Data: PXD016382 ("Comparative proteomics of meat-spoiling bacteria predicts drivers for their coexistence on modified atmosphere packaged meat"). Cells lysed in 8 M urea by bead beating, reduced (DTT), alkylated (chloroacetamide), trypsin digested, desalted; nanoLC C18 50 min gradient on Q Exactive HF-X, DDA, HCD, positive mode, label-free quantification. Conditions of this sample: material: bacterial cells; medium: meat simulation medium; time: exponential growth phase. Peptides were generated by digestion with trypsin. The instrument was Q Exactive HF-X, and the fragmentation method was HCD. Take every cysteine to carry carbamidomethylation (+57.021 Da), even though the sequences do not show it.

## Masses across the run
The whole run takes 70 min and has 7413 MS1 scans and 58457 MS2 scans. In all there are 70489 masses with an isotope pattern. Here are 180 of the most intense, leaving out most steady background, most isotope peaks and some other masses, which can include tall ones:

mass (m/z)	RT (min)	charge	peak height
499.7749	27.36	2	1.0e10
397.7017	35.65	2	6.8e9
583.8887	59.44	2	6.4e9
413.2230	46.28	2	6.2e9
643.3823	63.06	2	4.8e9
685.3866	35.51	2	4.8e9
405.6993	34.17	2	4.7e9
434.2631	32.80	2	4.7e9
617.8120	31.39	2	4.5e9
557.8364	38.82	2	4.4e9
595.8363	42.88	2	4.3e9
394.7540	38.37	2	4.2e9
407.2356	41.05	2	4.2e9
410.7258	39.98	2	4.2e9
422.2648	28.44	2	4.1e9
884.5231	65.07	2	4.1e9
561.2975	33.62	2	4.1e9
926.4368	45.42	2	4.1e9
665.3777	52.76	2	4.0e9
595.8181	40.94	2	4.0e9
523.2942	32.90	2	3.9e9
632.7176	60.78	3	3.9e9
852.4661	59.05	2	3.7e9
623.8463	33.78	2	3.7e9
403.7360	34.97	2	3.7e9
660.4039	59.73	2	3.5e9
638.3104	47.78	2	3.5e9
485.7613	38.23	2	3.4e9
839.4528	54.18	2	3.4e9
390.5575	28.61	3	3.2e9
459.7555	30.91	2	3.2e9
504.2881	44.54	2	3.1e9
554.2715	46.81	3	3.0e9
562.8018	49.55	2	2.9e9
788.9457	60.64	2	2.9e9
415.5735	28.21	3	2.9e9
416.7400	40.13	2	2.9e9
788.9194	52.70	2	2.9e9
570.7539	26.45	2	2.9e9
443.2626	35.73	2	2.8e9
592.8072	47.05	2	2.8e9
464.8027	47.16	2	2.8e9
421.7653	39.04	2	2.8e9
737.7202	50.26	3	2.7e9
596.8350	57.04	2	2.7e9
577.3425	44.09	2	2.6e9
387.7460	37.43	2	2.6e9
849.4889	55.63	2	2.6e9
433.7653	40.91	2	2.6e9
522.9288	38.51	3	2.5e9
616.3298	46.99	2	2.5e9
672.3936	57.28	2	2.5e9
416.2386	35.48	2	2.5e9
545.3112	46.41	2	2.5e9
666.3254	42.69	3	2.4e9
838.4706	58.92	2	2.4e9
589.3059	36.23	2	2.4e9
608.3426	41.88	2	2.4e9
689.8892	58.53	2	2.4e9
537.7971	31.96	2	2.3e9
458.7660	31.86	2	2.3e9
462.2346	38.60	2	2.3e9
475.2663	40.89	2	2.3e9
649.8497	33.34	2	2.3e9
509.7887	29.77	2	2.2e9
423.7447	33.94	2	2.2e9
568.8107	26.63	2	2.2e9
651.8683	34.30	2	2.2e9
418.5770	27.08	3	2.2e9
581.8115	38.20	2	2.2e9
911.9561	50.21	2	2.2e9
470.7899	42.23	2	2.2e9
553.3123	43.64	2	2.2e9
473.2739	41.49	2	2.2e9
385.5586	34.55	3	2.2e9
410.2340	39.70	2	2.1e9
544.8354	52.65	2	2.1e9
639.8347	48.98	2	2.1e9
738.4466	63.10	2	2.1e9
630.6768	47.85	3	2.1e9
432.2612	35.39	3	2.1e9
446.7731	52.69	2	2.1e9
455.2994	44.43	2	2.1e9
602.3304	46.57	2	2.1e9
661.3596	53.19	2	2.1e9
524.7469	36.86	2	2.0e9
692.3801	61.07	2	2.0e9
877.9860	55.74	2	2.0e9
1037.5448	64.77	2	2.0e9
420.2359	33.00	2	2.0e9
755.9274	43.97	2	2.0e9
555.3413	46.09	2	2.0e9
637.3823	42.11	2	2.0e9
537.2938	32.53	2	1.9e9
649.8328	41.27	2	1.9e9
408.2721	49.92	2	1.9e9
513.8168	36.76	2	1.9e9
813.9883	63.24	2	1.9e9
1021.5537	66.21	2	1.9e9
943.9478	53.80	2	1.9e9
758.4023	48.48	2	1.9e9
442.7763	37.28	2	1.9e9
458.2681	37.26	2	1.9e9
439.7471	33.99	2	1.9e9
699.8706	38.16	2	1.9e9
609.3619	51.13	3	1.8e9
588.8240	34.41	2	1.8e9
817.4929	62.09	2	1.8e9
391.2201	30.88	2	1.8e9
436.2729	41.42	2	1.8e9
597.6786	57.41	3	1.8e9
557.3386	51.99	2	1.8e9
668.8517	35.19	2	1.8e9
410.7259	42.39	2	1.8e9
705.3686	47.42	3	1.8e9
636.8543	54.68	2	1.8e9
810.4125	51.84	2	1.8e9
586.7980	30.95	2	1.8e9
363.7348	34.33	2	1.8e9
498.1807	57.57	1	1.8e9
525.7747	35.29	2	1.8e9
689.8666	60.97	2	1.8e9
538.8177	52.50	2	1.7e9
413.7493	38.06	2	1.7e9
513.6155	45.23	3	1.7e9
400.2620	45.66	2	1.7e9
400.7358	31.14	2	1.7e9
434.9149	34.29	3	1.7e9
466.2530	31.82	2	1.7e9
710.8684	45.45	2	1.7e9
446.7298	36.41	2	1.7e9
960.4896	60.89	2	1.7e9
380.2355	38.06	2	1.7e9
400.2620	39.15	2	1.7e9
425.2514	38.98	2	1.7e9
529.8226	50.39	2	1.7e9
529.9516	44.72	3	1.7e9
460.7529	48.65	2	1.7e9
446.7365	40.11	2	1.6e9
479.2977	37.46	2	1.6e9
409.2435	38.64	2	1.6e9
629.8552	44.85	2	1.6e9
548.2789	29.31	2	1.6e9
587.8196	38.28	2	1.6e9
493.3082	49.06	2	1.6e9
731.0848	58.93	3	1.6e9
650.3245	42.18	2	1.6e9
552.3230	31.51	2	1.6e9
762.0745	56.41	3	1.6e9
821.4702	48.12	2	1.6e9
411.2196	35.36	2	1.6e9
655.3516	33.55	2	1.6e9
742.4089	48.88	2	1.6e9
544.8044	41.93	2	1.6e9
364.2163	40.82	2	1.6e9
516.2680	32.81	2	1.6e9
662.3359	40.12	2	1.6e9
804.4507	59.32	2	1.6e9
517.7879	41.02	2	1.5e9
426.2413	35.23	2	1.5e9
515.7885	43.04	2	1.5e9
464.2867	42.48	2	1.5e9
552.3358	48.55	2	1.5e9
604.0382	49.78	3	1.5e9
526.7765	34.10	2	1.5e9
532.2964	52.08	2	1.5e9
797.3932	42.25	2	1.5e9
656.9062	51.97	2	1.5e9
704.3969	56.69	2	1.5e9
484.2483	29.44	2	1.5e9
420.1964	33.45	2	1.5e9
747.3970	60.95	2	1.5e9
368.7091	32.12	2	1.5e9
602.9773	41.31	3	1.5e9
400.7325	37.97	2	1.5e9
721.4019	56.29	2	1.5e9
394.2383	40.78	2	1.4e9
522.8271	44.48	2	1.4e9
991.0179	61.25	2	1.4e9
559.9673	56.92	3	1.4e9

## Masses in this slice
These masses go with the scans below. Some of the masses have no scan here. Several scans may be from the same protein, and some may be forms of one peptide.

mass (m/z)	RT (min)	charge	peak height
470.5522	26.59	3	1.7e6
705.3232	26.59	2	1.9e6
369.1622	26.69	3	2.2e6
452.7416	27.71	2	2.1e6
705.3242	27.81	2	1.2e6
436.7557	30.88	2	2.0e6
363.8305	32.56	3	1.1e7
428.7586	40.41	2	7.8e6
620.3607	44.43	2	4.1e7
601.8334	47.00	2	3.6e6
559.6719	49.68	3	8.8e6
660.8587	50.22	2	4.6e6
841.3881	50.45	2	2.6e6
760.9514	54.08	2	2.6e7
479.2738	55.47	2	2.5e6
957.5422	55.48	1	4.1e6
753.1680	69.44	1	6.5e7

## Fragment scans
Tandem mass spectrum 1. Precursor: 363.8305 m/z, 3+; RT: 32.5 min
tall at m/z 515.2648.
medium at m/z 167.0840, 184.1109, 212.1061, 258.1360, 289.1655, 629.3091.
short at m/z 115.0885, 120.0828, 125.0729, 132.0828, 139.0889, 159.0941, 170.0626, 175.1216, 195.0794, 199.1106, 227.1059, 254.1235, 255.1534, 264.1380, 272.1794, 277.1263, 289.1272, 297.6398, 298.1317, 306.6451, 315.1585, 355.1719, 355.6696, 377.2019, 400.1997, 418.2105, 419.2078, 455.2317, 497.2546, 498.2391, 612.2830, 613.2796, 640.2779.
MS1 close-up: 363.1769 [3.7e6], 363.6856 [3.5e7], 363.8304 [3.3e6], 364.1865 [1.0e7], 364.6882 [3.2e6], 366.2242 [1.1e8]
Candidates, best first:
- WMEEHMAR - 0.90
From: Putative pyruvate oxidase, thiamin-dependent, FAD-binding (BTBSAS_160025, A0A2X0Q197)
Fragment ions: 159.0941 [imm. W], 175.1216 [y1], 377.2019 [y3]

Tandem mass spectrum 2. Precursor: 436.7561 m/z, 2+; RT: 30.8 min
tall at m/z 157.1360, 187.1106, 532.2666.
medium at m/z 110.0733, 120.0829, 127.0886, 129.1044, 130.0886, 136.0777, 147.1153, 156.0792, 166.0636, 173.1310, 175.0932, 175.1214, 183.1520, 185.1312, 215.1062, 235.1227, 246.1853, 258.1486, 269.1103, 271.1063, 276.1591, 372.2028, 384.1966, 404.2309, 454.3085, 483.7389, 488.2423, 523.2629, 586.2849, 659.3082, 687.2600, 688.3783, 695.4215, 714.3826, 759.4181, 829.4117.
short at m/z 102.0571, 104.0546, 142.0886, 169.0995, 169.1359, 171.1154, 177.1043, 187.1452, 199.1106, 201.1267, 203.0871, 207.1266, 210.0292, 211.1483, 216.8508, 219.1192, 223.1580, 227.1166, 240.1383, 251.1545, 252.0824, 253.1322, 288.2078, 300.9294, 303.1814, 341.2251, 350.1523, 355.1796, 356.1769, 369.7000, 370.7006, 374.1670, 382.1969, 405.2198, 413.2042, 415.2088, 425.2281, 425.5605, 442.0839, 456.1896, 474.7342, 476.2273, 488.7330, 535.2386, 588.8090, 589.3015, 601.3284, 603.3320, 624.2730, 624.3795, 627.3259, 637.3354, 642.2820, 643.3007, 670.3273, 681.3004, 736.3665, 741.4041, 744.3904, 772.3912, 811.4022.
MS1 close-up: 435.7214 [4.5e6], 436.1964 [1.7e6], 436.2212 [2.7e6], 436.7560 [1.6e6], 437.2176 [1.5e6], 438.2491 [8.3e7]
Candidates, best first:
- IASM[+15.9949]PPLK - 0.98
From: Putative pyruvate oxidase, thiamin-dependent, FAD-binding (BTBSAS_160025, A0A2X0Q197)
Fragment ions: 104.0546 [imm. M], 129.1044 [y1-18], 130.0886 [y1-17], 147.1153 [y1], 157.1360 [a2], 185.1312 [b2], 454.3085 [y4], 624.3795 [y6-64], 688.3783 [y6], 695.4215 [y7-64], 741.4041 [y7-18], 759.4181 [y7]

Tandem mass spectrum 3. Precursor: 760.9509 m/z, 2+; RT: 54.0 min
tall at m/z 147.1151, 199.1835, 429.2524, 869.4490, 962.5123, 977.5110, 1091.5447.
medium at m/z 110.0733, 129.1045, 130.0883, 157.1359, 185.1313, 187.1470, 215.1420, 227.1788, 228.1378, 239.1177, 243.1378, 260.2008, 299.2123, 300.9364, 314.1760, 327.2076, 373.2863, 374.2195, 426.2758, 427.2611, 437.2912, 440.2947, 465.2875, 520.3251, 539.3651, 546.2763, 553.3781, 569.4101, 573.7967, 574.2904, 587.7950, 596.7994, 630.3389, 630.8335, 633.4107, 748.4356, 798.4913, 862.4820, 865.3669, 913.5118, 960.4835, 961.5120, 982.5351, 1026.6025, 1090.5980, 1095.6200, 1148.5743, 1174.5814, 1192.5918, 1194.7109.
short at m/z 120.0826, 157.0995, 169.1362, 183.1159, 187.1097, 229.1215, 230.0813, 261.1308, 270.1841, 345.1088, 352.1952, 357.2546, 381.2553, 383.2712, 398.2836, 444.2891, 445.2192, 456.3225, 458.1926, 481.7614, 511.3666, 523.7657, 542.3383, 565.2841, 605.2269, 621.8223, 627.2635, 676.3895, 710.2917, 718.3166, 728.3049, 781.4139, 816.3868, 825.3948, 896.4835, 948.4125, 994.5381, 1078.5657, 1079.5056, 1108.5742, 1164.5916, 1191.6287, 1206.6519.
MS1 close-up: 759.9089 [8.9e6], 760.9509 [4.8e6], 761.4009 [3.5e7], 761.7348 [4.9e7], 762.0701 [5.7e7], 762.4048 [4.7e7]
Candidates, best first:
- GVAVVIIPDDIPANK - 0.99
From: Putative pyruvate oxidase, thiamin-dependent, FAD-binding (BTBSAS_160025, A0A2X0Q197)
Fragment ions: 129.1045 [a2], 130.0883 [y1-17], 147.1151 [y1], 157.0995 [b2], 228.1378 [b3], 270.1841 [internal-VAV], 299.2123 [a4], 327.2076 [b4], 383.2712 [internal-AVVI], 398.2836 [a5], 426.2758 [b5], 429.2524 [y4], 511.3666 [a6], 539.3651 [b6], 542.3383 [y5], 869.4490 [y8], 982.5351 [y9], 1095.6200 [y10]
Further peaks fit a co-eluting peptide: ALELMPQYESPLK, 2+, precursor 759.91. Ions: 185.1313 [b2], 260.2008 [y2], 314.1760 [b3], 357.2546 [y3], 427.2611 [b4], 444.2891 [y4], 961.5120 [y8]

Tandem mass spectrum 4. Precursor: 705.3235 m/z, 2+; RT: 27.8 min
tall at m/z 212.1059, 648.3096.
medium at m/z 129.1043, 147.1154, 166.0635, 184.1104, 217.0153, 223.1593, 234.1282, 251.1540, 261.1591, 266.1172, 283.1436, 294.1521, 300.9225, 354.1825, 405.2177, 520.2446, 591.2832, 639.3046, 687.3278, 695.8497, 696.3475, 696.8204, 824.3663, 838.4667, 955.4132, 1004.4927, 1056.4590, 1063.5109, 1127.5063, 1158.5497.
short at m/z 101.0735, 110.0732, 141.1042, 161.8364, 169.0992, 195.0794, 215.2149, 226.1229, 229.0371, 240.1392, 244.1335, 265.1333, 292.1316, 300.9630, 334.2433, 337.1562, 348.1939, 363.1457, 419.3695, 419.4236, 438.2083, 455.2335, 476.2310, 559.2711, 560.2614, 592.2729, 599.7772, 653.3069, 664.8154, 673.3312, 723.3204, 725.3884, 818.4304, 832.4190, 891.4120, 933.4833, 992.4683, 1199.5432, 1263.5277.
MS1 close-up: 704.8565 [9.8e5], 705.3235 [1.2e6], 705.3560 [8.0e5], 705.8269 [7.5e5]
Candidates, best first:
- NPAATMTYHEM[+15.9949]K - 0.99
From: Ribonuclease P protein component (rnpA, A0A1D2JZ89)
Fragment ions: 110.0732 [imm. H], 129.1043 [y1-18], 147.1154 [y1], 184.1104 [a2], 195.0794 [b2-17], 212.1059 [b2], 226.1229 [internal-AAT-18], 240.1392 [internal-PAA], 244.1335 [internal-AAT], 265.1333 [b3-18], 266.1172 [b3-17], 283.1436 [b3], 294.1521 [y2], 337.1562 [b4-17], 354.1825 [b4], 438.2083 [b5-17], 455.2335 [b5], 560.2614 [y4], 599.7772 [y10^2], 639.3046 [y11-18^2], 648.3096 [y11^2], 687.3278 [b7], 696.8204 [precursor-17^2], 723.3204 [y5], 824.3663 [y6], 891.4120 [y7-64], 955.4132 [y7], 992.4683 [y8-64], 1056.4590 [y8], 1127.5063 [y9], 1263.5277 [b11]

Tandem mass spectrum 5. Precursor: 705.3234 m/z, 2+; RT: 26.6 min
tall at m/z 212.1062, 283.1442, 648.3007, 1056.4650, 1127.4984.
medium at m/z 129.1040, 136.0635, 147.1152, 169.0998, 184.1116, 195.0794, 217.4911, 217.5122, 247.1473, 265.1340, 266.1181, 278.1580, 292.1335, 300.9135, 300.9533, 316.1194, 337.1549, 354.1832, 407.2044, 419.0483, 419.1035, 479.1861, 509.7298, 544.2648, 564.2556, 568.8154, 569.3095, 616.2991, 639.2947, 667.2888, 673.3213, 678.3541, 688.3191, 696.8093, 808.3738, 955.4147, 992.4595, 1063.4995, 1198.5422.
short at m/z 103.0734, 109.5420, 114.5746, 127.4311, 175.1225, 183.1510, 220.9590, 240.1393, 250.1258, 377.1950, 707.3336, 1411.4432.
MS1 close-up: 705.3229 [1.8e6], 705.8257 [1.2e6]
The same precursor as scan 4. A modification may sit on another residue here, which would move the fragments between the two sites. Recurring here: scan 4's b2, b3, b4, y1, y7, y8, y9 and y11^2.
Candidates, best first:
- NPAATM[+15.9949]TYHEMK - 0.99
From: Ribonuclease P protein component (rnpA, A0A1D2JZ89)
Fragment ions: 129.1040 [y1-18], 147.1152 [y1], 169.0998 [internal-PA], 184.1116 [a2], 195.0794 [b2-17], 212.1062 [b2], 240.1393 [internal-PAA], 265.1340 [b3-18], 266.1181 [b3-17], 278.1580 [y2], 283.1442 [b3], 337.1549 [b4-17], 354.1832 [b4], 407.2044 [y3], 544.2648 [y4], 564.2556 [y9^2], 616.2991 [y11-64^2], 639.2947 [y11-18^2], 648.3007 [y11^2], 673.3213 [precursor-64^2], 696.8093 [precursor-17^2], 707.3336 [y5], 808.3738 [y6], 955.4147 [y7], 992.4595 [y8-64], 1056.4650 [y8], 1063.4995 [y9-64], 1127.4984 [y9], 1198.5422 [y10]

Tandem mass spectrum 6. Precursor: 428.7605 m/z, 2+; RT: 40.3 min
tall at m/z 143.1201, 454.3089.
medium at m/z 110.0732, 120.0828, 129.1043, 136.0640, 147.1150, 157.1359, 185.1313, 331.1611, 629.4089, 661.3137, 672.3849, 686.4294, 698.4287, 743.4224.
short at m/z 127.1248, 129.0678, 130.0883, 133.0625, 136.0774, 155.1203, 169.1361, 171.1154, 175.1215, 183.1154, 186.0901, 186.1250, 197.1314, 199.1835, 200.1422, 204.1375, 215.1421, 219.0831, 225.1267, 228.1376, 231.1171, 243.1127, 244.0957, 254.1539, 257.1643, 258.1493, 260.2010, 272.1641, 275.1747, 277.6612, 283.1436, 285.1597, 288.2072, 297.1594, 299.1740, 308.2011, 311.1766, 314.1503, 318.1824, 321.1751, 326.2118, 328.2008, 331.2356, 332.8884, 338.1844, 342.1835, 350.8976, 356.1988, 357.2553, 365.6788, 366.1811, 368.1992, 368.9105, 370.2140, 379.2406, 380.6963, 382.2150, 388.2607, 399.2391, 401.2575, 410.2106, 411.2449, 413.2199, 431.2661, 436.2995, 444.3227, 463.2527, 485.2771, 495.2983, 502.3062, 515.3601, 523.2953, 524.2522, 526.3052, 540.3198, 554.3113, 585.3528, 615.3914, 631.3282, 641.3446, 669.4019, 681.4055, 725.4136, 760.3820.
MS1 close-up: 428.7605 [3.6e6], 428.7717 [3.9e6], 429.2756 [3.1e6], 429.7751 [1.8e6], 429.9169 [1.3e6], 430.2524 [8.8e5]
Relative to scan 2, this peptide measures about 15.99 Da lighter. Shared peaks include that scan's b2, y1 and y4. Moved by the same mass: that scan's y6 to 672.3849, y7 to 743.4224.
Candidates, best first:
- IASMPPLK - 0.99
From: Putative pyruvate oxidase, thiamin-dependent, FAD-binding (BTBSAS_160025, A0A2X0Q197)
Fragment ions: 129.1043 [y1-18], 130.0883 [y1-17], 147.1150 [y1], 157.1359 [a2], 185.1313 [b2], 254.1539 [b3-18], 260.2010 [y2], 272.1641 [b3], 308.2011 [internal-PPL], 357.2553 [y3], 436.2995 [y4-18], 454.3089 [y4], 585.3528 [y5], 672.3849 [y6], 725.4136 [y7-18], 743.4224 [y7]

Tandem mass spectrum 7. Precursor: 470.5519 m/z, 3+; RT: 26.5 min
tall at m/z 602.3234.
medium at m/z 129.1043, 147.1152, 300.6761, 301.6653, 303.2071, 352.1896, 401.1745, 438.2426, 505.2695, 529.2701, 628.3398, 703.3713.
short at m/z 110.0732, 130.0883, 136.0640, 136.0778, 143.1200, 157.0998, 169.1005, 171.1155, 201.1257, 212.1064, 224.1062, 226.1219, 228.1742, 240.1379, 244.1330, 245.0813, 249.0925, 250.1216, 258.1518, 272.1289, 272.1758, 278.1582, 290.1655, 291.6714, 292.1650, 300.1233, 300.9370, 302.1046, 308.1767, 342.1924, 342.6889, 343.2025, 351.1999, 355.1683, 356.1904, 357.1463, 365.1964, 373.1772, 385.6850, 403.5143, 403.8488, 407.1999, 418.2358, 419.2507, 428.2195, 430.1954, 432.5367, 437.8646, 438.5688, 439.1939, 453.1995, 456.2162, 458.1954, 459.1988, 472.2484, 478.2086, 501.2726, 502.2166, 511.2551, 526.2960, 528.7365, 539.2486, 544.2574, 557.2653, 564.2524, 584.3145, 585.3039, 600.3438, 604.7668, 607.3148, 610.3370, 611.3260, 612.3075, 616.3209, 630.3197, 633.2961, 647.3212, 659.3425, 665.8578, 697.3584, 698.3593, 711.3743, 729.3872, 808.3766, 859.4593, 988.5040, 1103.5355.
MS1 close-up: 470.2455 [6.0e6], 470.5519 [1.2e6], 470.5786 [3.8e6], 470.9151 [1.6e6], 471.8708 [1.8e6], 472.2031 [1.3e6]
Same neutral mass as scan 5, in a different charge state and at about the same time. The peaks in common include that scan's b2, y1, y2, y3, y4, y6 and y9^2.
Candidates, best first:
- NPAATM[+15.9949]TYHEMK - 0.90
From: Ribonuclease P protein component (rnpA, A0A1D2JZ89)
Fragment ions: 110.0732 [imm. H], 129.1043 [y1-18], 130.0883 [y1-17], 136.0778 [imm. Y], 147.1152 [y1], 212.1064 [b2], 278.1582 [y2], 407.1999 [y3], 432.5367 [y11^3], 478.2086 [y7^2], 502.2166 [b9^2], 528.7365 [y8^2], 544.2574 [y4], 564.2524 [y9^2], 808.3766 [y6]

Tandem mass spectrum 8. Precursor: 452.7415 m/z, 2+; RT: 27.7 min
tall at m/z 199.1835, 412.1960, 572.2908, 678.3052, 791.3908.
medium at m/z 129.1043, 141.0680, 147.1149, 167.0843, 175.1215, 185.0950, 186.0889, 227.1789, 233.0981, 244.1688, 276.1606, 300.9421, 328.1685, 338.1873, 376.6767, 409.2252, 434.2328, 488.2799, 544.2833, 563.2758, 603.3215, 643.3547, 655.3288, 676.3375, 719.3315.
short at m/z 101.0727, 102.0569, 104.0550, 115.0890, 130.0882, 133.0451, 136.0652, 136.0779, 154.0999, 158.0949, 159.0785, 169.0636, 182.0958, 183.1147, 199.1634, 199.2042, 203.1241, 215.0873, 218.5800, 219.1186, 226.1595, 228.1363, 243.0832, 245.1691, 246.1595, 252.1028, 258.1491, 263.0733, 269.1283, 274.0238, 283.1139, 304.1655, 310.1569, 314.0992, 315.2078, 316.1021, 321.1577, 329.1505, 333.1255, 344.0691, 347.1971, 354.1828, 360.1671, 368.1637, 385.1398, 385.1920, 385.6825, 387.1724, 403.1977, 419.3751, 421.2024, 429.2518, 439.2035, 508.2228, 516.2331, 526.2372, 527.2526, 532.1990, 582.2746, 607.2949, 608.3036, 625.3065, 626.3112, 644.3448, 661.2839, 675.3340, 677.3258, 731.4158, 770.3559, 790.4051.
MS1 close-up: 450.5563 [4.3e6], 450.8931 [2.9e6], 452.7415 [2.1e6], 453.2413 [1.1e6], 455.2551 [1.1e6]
Candidates, best first:
- ILDQ[+0.9840]SAEK - 0.99
From: Small ribosomal subunit protein uS10 (rpsJ, A0A1D2KGY6)
Fragment ions: 102.0569 [imm. E], 129.1043 [y1-18], 130.0882 [y1-17], 147.1149 [y1], 199.1835 [a2], 227.1789 [b2], 258.1491 [y2-18], 276.1606 [y2], 347.1971 [y3], 434.2328 [y4], 563.2758 [y5], 661.2839 [y6-17], 678.3052 [y6], 791.3908 [y7]

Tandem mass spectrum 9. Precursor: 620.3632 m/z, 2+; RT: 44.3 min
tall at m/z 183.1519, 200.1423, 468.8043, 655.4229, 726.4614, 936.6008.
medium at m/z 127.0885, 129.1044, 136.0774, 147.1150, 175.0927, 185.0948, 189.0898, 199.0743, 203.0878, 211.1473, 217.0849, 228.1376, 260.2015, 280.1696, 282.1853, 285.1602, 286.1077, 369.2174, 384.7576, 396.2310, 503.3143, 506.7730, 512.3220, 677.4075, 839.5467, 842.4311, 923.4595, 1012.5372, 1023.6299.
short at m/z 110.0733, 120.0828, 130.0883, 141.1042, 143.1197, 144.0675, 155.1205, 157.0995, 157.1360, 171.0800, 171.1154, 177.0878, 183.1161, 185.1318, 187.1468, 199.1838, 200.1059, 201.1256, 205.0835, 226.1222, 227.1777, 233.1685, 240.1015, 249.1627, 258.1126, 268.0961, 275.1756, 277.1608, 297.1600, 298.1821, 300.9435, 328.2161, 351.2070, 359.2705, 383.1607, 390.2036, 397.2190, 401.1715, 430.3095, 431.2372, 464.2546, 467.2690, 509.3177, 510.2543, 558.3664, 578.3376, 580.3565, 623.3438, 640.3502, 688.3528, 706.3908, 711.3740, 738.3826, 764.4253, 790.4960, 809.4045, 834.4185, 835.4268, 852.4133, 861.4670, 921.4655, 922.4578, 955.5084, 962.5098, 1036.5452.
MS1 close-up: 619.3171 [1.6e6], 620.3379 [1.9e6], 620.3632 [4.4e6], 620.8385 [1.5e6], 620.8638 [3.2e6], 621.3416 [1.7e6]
Candidates, best first:
- DTSPIAPQAVIK - 0.99
From: Putative pyruvate oxidase, thiamin-dependent, FAD-binding (BTBSAS_160025, A0A2X0Q197)
Fragment ions: 129.1044 [y1-18], 130.0883 [y1-17], 143.1197 [internal-AV-28], 147.1150 [y1], 157.0995 [internal-SP-28], 157.1360 [internal-IA-28], 171.1154 [internal-AV], 183.1519 [internal-PI-28], 185.0948 [internal-SP], 185.1318 [internal-IA], 189.0898 [a2], 199.0743 [b2-18], 200.1059 [internal-QA], 211.1473 [internal-PI], 217.0849 [b2], 226.1222 [internal-PQ], 260.2015 [y2], 280.1696 [internal-SPI-18], 282.1853 [internal-PIA], 286.1077 [b3-18], 297.1600 [internal-APQ], 298.1821 [internal-SPI], 328.2161 [y6^2], 359.2705 [y3], 369.2174 [internal-SPIA], 383.1607 [b4-18], 396.2310 [internal-PQAV], 401.1715 [b4], 430.3095 [y4], 468.8043 [y9^2], 503.3143 [y10-18^2], 509.3177 [internal-PQAVI], 512.3220 [y10^2], 558.3664 [y5], 578.3376 [internal-PIAPQA], 655.4229 [y6], 726.4614 [y7], 839.5467 [y8], 936.6008 [y9], 962.5098 [b10-18], 1023.6299 [y10]
Further peaks fit a co-eluting peptide: NIGIMAHIDAGK, 2+, precursor 620.34. Ions: 228.1376 [b2], 275.1756 [y3], 285.1602 [b3], 390.2036 [y4], 640.3502 [y6], 842.4311 [y8], 1012.5372 [y10], 1036.5452 [b10]

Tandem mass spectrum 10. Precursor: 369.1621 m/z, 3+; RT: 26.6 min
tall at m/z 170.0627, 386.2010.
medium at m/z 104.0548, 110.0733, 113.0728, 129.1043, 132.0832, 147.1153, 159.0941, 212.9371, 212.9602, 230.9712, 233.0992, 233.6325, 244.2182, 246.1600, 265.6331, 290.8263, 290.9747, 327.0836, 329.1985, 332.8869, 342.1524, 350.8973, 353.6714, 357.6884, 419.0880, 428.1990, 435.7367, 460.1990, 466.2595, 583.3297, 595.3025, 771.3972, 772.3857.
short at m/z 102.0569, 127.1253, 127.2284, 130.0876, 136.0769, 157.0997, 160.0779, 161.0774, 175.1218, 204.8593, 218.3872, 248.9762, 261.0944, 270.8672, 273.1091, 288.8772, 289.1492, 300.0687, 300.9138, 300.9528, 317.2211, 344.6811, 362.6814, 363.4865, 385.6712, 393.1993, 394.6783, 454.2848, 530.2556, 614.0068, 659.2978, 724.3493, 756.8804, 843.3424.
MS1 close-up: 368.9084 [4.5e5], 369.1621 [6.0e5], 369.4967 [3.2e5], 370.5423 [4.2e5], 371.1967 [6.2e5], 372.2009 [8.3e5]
Candidates, best first:
- WMEEHM[+15.9949]AR - 0.99
From: Putative pyruvate oxidase, thiamin-dependent, FAD-binding (BTBSAS_160025, A0A2X0Q197)
Fragment ions: 102.0569 [imm. E], 104.0548 [imm. M], 110.0733 [imm. H], 159.0941 [imm. W], 175.1218 [y1], 233.6325 [y4-64^2], 246.1600 [y2], 265.6331 [y4^2], 329.1985 [y3-64], 363.4865 [precursor-17^3], 385.6712 [y6-18^2], 393.1993 [y3], 394.6783 [y6^2], 428.1990 [y7-64^2], 460.1990 [y7^2], 466.2595 [y4-64], 530.2556 [y4], 595.3025 [y5-64], 659.2978 [y5], 724.3493 [y6-64]

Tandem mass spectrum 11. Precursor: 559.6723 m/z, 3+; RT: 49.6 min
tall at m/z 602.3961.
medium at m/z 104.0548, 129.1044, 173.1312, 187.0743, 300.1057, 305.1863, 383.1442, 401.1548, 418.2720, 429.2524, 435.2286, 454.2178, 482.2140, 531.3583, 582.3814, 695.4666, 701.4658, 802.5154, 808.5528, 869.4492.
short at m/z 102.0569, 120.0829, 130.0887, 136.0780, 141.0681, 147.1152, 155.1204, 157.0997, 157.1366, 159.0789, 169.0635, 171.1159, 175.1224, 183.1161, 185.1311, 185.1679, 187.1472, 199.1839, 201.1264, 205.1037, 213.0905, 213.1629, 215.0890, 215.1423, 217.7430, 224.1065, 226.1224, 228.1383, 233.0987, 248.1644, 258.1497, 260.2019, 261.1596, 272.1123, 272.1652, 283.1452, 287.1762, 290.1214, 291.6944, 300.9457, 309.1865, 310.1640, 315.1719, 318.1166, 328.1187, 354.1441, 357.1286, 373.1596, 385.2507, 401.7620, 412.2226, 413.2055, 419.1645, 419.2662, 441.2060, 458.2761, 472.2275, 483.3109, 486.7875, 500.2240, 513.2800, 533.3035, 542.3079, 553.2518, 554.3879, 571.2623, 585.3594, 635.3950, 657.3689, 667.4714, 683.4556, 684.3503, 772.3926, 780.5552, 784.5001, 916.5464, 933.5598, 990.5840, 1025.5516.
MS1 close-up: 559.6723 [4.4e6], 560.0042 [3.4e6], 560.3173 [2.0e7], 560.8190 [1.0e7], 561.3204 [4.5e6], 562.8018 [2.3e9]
Against scan 3, this peptide measures about 156.11 Da heavier. The peaks in common include scan 3's y1, y4 and y8. Shifted by that mass: that scan's b4 to 483.3109 (b5 here), b5 to 582.3814 (b6 here), b6 to 695.4666 (b7 here).
Candidates, best first:
- RGVAVVIIPDDIPANK - 0.99
From: Putative pyruvate oxidase, thiamin-dependent, FAD-binding (BTBSAS_160025, A0A2X0Q197)
Fragment ions: 129.1044 [y1-18], 130.0887 [y1-17], 147.1152 [y1], 228.1383 [internal-GVA], 261.1596 [y2], 283.1452 [internal-PAN], 291.6944 [b6^2], 315.1719 [y3-17], 328.1187 [internal-PDD], 412.2226 [y4-17], 429.2524 [y4], 435.2286 [y8^2], 441.2060 [internal-IPDD], 483.3109 [b5], 554.3879 [a6], 582.3814 [b6], 657.3689 [y6], 667.4714 [a7], 695.4666 [b7], 772.3926 [y7], 780.5552 [a8], 808.5528 [b8], 869.4492 [y8]
Further peaks fit a co-eluting peptide: EGMTVAILGTK, 2+, precursor 560.32. Ions: 187.0743 [b2], 248.1644 [y2], 305.1863 [y3], 318.1166 [b3], 418.2720 [y4], 419.1645 [b4], 531.3583 [y5], 602.3961 [y6], 701.4658 [y7], 802.5154 [y8], 933.5598 [y9], 990.5840 [y10]

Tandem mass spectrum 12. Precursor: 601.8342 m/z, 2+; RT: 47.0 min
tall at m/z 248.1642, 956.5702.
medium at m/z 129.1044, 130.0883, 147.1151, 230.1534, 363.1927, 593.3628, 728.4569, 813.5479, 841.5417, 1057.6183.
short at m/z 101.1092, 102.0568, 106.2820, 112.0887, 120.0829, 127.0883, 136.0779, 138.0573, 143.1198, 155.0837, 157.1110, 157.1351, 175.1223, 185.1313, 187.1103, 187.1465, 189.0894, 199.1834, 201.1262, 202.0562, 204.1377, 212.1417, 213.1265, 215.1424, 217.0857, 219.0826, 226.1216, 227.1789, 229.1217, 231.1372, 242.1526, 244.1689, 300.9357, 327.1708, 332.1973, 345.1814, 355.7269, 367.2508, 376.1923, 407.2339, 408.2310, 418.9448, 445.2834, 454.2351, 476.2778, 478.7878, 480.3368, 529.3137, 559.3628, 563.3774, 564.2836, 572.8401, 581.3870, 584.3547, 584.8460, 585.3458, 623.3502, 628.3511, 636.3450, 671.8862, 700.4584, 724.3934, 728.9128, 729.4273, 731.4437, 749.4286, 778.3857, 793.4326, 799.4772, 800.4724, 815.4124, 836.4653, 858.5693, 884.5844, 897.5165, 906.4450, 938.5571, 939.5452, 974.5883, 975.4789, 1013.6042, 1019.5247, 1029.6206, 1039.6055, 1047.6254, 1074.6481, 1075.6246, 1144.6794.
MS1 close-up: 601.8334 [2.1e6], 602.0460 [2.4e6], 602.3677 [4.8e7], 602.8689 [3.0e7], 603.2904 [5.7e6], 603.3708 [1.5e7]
Candidates, best first: no reliable match

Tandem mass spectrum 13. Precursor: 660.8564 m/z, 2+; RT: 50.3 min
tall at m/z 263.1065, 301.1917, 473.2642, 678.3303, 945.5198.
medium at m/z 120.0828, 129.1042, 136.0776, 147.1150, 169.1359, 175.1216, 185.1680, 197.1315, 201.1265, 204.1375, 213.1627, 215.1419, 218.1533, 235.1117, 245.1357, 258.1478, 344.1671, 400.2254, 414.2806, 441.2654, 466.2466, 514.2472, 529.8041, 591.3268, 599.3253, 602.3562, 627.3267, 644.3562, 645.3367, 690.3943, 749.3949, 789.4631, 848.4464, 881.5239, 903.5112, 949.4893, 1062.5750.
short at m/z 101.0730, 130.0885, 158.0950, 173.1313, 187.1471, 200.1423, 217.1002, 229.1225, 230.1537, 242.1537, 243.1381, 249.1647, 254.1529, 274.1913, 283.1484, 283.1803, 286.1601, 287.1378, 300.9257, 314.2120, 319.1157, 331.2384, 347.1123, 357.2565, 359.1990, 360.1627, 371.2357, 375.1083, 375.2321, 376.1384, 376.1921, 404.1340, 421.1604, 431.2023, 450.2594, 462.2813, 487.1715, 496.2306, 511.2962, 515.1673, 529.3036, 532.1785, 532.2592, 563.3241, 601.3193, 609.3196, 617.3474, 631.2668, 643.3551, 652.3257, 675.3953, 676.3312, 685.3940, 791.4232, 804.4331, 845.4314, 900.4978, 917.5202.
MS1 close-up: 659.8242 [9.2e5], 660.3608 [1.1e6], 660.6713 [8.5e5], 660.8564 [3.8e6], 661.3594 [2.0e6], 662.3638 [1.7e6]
Candidates, best first:
- FDIPVM[+15.9949]STLPGK - 0.99
From: Putative pyruvate oxidase, thiamin-dependent, FAD-binding (BTBSAS_160025, A0A2X0Q197)
Fragment ions: 120.0828 [imm. F], 129.1042 [y1-18], 130.0885 [y1-17], 147.1150 [y1], 204.1375 [y2], 235.1117 [a2], 263.1065 [b2], 283.1803 [y3-18], 301.1917 [y3], 344.1671 [internal-PVM[+15.9949]], 376.1921 [b3], 414.2806 [y4], 431.2023 [internal-PVM[+15.9949]S], 441.2654 [y9-64^2], 473.2642 [y9^2], 529.8041 [y10^2], 602.3562 [y6], 645.3367 [internal-PVM[+15.9949]STL], 685.3940 [y7-64], 749.3949 [y7], 881.5239 [y9-64], 945.5198 [y9]

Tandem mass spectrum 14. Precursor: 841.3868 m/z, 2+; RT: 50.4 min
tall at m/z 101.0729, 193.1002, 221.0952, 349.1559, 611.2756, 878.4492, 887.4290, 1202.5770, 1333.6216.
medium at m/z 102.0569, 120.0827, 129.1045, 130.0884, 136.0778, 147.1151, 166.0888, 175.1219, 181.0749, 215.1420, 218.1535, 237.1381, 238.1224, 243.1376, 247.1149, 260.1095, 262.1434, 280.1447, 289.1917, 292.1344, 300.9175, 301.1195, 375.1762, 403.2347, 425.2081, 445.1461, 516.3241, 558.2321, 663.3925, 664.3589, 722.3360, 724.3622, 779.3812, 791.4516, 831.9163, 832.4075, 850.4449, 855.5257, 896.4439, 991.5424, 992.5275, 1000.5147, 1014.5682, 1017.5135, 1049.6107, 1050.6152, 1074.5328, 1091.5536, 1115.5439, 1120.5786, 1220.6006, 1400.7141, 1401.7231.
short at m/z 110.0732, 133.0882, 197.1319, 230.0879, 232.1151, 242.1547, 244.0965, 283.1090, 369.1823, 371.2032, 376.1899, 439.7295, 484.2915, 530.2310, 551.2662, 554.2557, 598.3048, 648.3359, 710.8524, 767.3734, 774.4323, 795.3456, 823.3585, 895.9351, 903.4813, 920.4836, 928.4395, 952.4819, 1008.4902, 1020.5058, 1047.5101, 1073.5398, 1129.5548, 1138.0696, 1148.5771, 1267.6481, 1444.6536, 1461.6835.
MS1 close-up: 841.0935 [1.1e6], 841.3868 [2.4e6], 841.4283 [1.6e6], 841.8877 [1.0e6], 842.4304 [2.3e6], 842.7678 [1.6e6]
Candidates, best first:
- GYQMSDIYIGEYDK - 0.99
From: DUF421 domain-containing protein (BTBSAS_50091, A0A1D2KET9)
Fragment ions: 101.0729 [imm. Q], 102.0569 [imm. E], 129.1045 [y1-18], 130.0884 [y1-17], 136.0778 [imm. Y], 147.1151 [y1], 193.1002 [a2], 221.0952 [b2], 232.1151 [internal-QM-28], 260.1095 [internal-QM], 262.1434 [y2], 292.1344 [internal-YQ], 349.1559 [b3], 425.2081 [y3], 554.2557 [y4], 611.2756 [y5], 722.3360 [y12-18^2], 724.3622 [y6], 795.3456 [b7], 887.4290 [y7], 1000.5147 [y8], 1115.5439 [y9], 1202.5770 [y10], 1333.6216 [y11], 1444.6536 [y12-17], 1461.6835 [y12]

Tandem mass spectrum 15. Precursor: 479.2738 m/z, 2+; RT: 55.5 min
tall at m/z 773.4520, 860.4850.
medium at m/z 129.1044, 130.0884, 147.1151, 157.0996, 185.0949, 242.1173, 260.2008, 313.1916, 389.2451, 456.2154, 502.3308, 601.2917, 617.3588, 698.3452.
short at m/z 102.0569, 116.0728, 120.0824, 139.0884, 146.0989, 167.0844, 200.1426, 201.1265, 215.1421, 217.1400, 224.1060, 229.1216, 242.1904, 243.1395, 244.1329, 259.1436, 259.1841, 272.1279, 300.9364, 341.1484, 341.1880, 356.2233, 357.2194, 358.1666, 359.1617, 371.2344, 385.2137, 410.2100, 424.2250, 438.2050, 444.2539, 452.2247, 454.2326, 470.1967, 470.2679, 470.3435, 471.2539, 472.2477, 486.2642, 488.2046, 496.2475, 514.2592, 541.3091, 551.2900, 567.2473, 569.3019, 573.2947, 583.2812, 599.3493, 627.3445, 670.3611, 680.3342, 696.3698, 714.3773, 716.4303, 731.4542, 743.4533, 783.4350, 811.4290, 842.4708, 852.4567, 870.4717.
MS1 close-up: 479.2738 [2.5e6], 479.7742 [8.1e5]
Candidates, best first:
- PSGVDIEIK - 0.99
From: Small ribosomal subunit protein uS10 (rpsJ, A0A1D2KGY6)
Fragment ions: 102.0569 [imm. E], 129.1044 [y1-18], 130.0884 [y1-17], 147.1151 [y1], 157.0996 [a2], 167.0844 [b2-18], 185.0949 [b2], 201.1265 [internal-DI-28], 215.1421 [internal-IE-28], 224.1060 [b3-18], 229.1216 [internal-DI], 242.1173 [b3], 242.1904 [y2-18], 243.1395 [internal-IE], 244.1329 [internal-SGV], 260.2008 [y2], 272.1279 [internal-GVD], 313.1916 [a4], 341.1880 [b4], 356.2233 [internal-IEI], 358.1666 [internal-DIE], 359.1617 [internal-SGVD], 371.2344 [y3-18], 385.2137 [internal-GVDI], 389.2451 [y3], 438.2050 [b5-18], 456.2154 [b5], 470.2679 [precursor-18^2], 471.2539 [internal-DIEI], 502.3308 [y4], 541.3091 [a6], 551.2900 [b6-18], 569.3019 [b6], 599.3493 [y5-18], 617.3588 [y5], 680.3342 [b7-18], 698.3452 [b7], 716.4303 [y6], 773.4520 [y7], 783.4350 [a8], 811.4290 [b8], 842.4708 [y8-18], 860.4850 [y8]

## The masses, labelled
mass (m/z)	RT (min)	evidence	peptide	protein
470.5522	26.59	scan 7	NPAATM[+15.9949]TYHEMK	rnpA
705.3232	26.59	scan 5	NPAATM[+15.9949]TYHEMK	rnpA
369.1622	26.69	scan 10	WMEEHM[+15.9949]AR	Putative pyruvate oxidase, thiamin-dependent, FAD-binding (A0A2X0Q197)
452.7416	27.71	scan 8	ILDQ[+0.9840]SAEK	rpsJ
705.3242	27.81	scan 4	NPAATMTYHEM[+15.9949]K	rnpA
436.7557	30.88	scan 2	IASM[+15.9949]PPLK	Putative pyruvate oxidase, thiamin-dependent, FAD-binding (A0A2X0Q197)
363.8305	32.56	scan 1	WMEEHMAR	Putative pyruvate oxidase, thiamin-dependent, FAD-binding (A0A2X0Q197)
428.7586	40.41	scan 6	IASMPPLK	Putative pyruvate oxidase, thiamin-dependent, FAD-binding (A0A2X0Q197)
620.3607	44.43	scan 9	DTSPIAPQAVIK	Putative pyruvate oxidase, thiamin-dependent, FAD-binding (A0A2X0Q197)
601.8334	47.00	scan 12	unlabelled	-
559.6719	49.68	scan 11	RGVAVVIIPDDIPANK	Putative pyruvate oxidase, thiamin-dependent, FAD-binding (A0A2X0Q197)
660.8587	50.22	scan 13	FDIPVM[+15.9949]STLPGK	Putative pyruvate oxidase, thiamin-dependent, FAD-binding (A0A2X0Q197)
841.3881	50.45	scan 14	GYQMSDIYIGEYDK	DUF421 domain-containing protein (A0A1D2KET9)
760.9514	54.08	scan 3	GVAVVIIPDDIPANK	Putative pyruvate oxidase, thiamin-dependent, FAD-binding (A0A2X0Q197)
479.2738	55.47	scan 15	PSGVDIEIK	rpsJ
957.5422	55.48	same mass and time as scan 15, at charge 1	PSGVDIEIK	rpsJ
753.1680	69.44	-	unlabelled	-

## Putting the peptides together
- Scans 1, 2, 3, 6, 9, 10, 11 and 13: 6 peptides of Putative pyruvate oxidase, thiamin-dependent, FAD-binding (BTBSAS_160025, A0A2X0Q197). These scans cover residues 154-169, 228-239, 347-366 and 562-569 of its 576 residues.
- Scans 8 and 15: 2 peptides of Small ribosomal subunit protein uS10 (rpsJ, A0A1D2KGY6). These scans cover residues 17-24 and 93-101 of its 102 residues.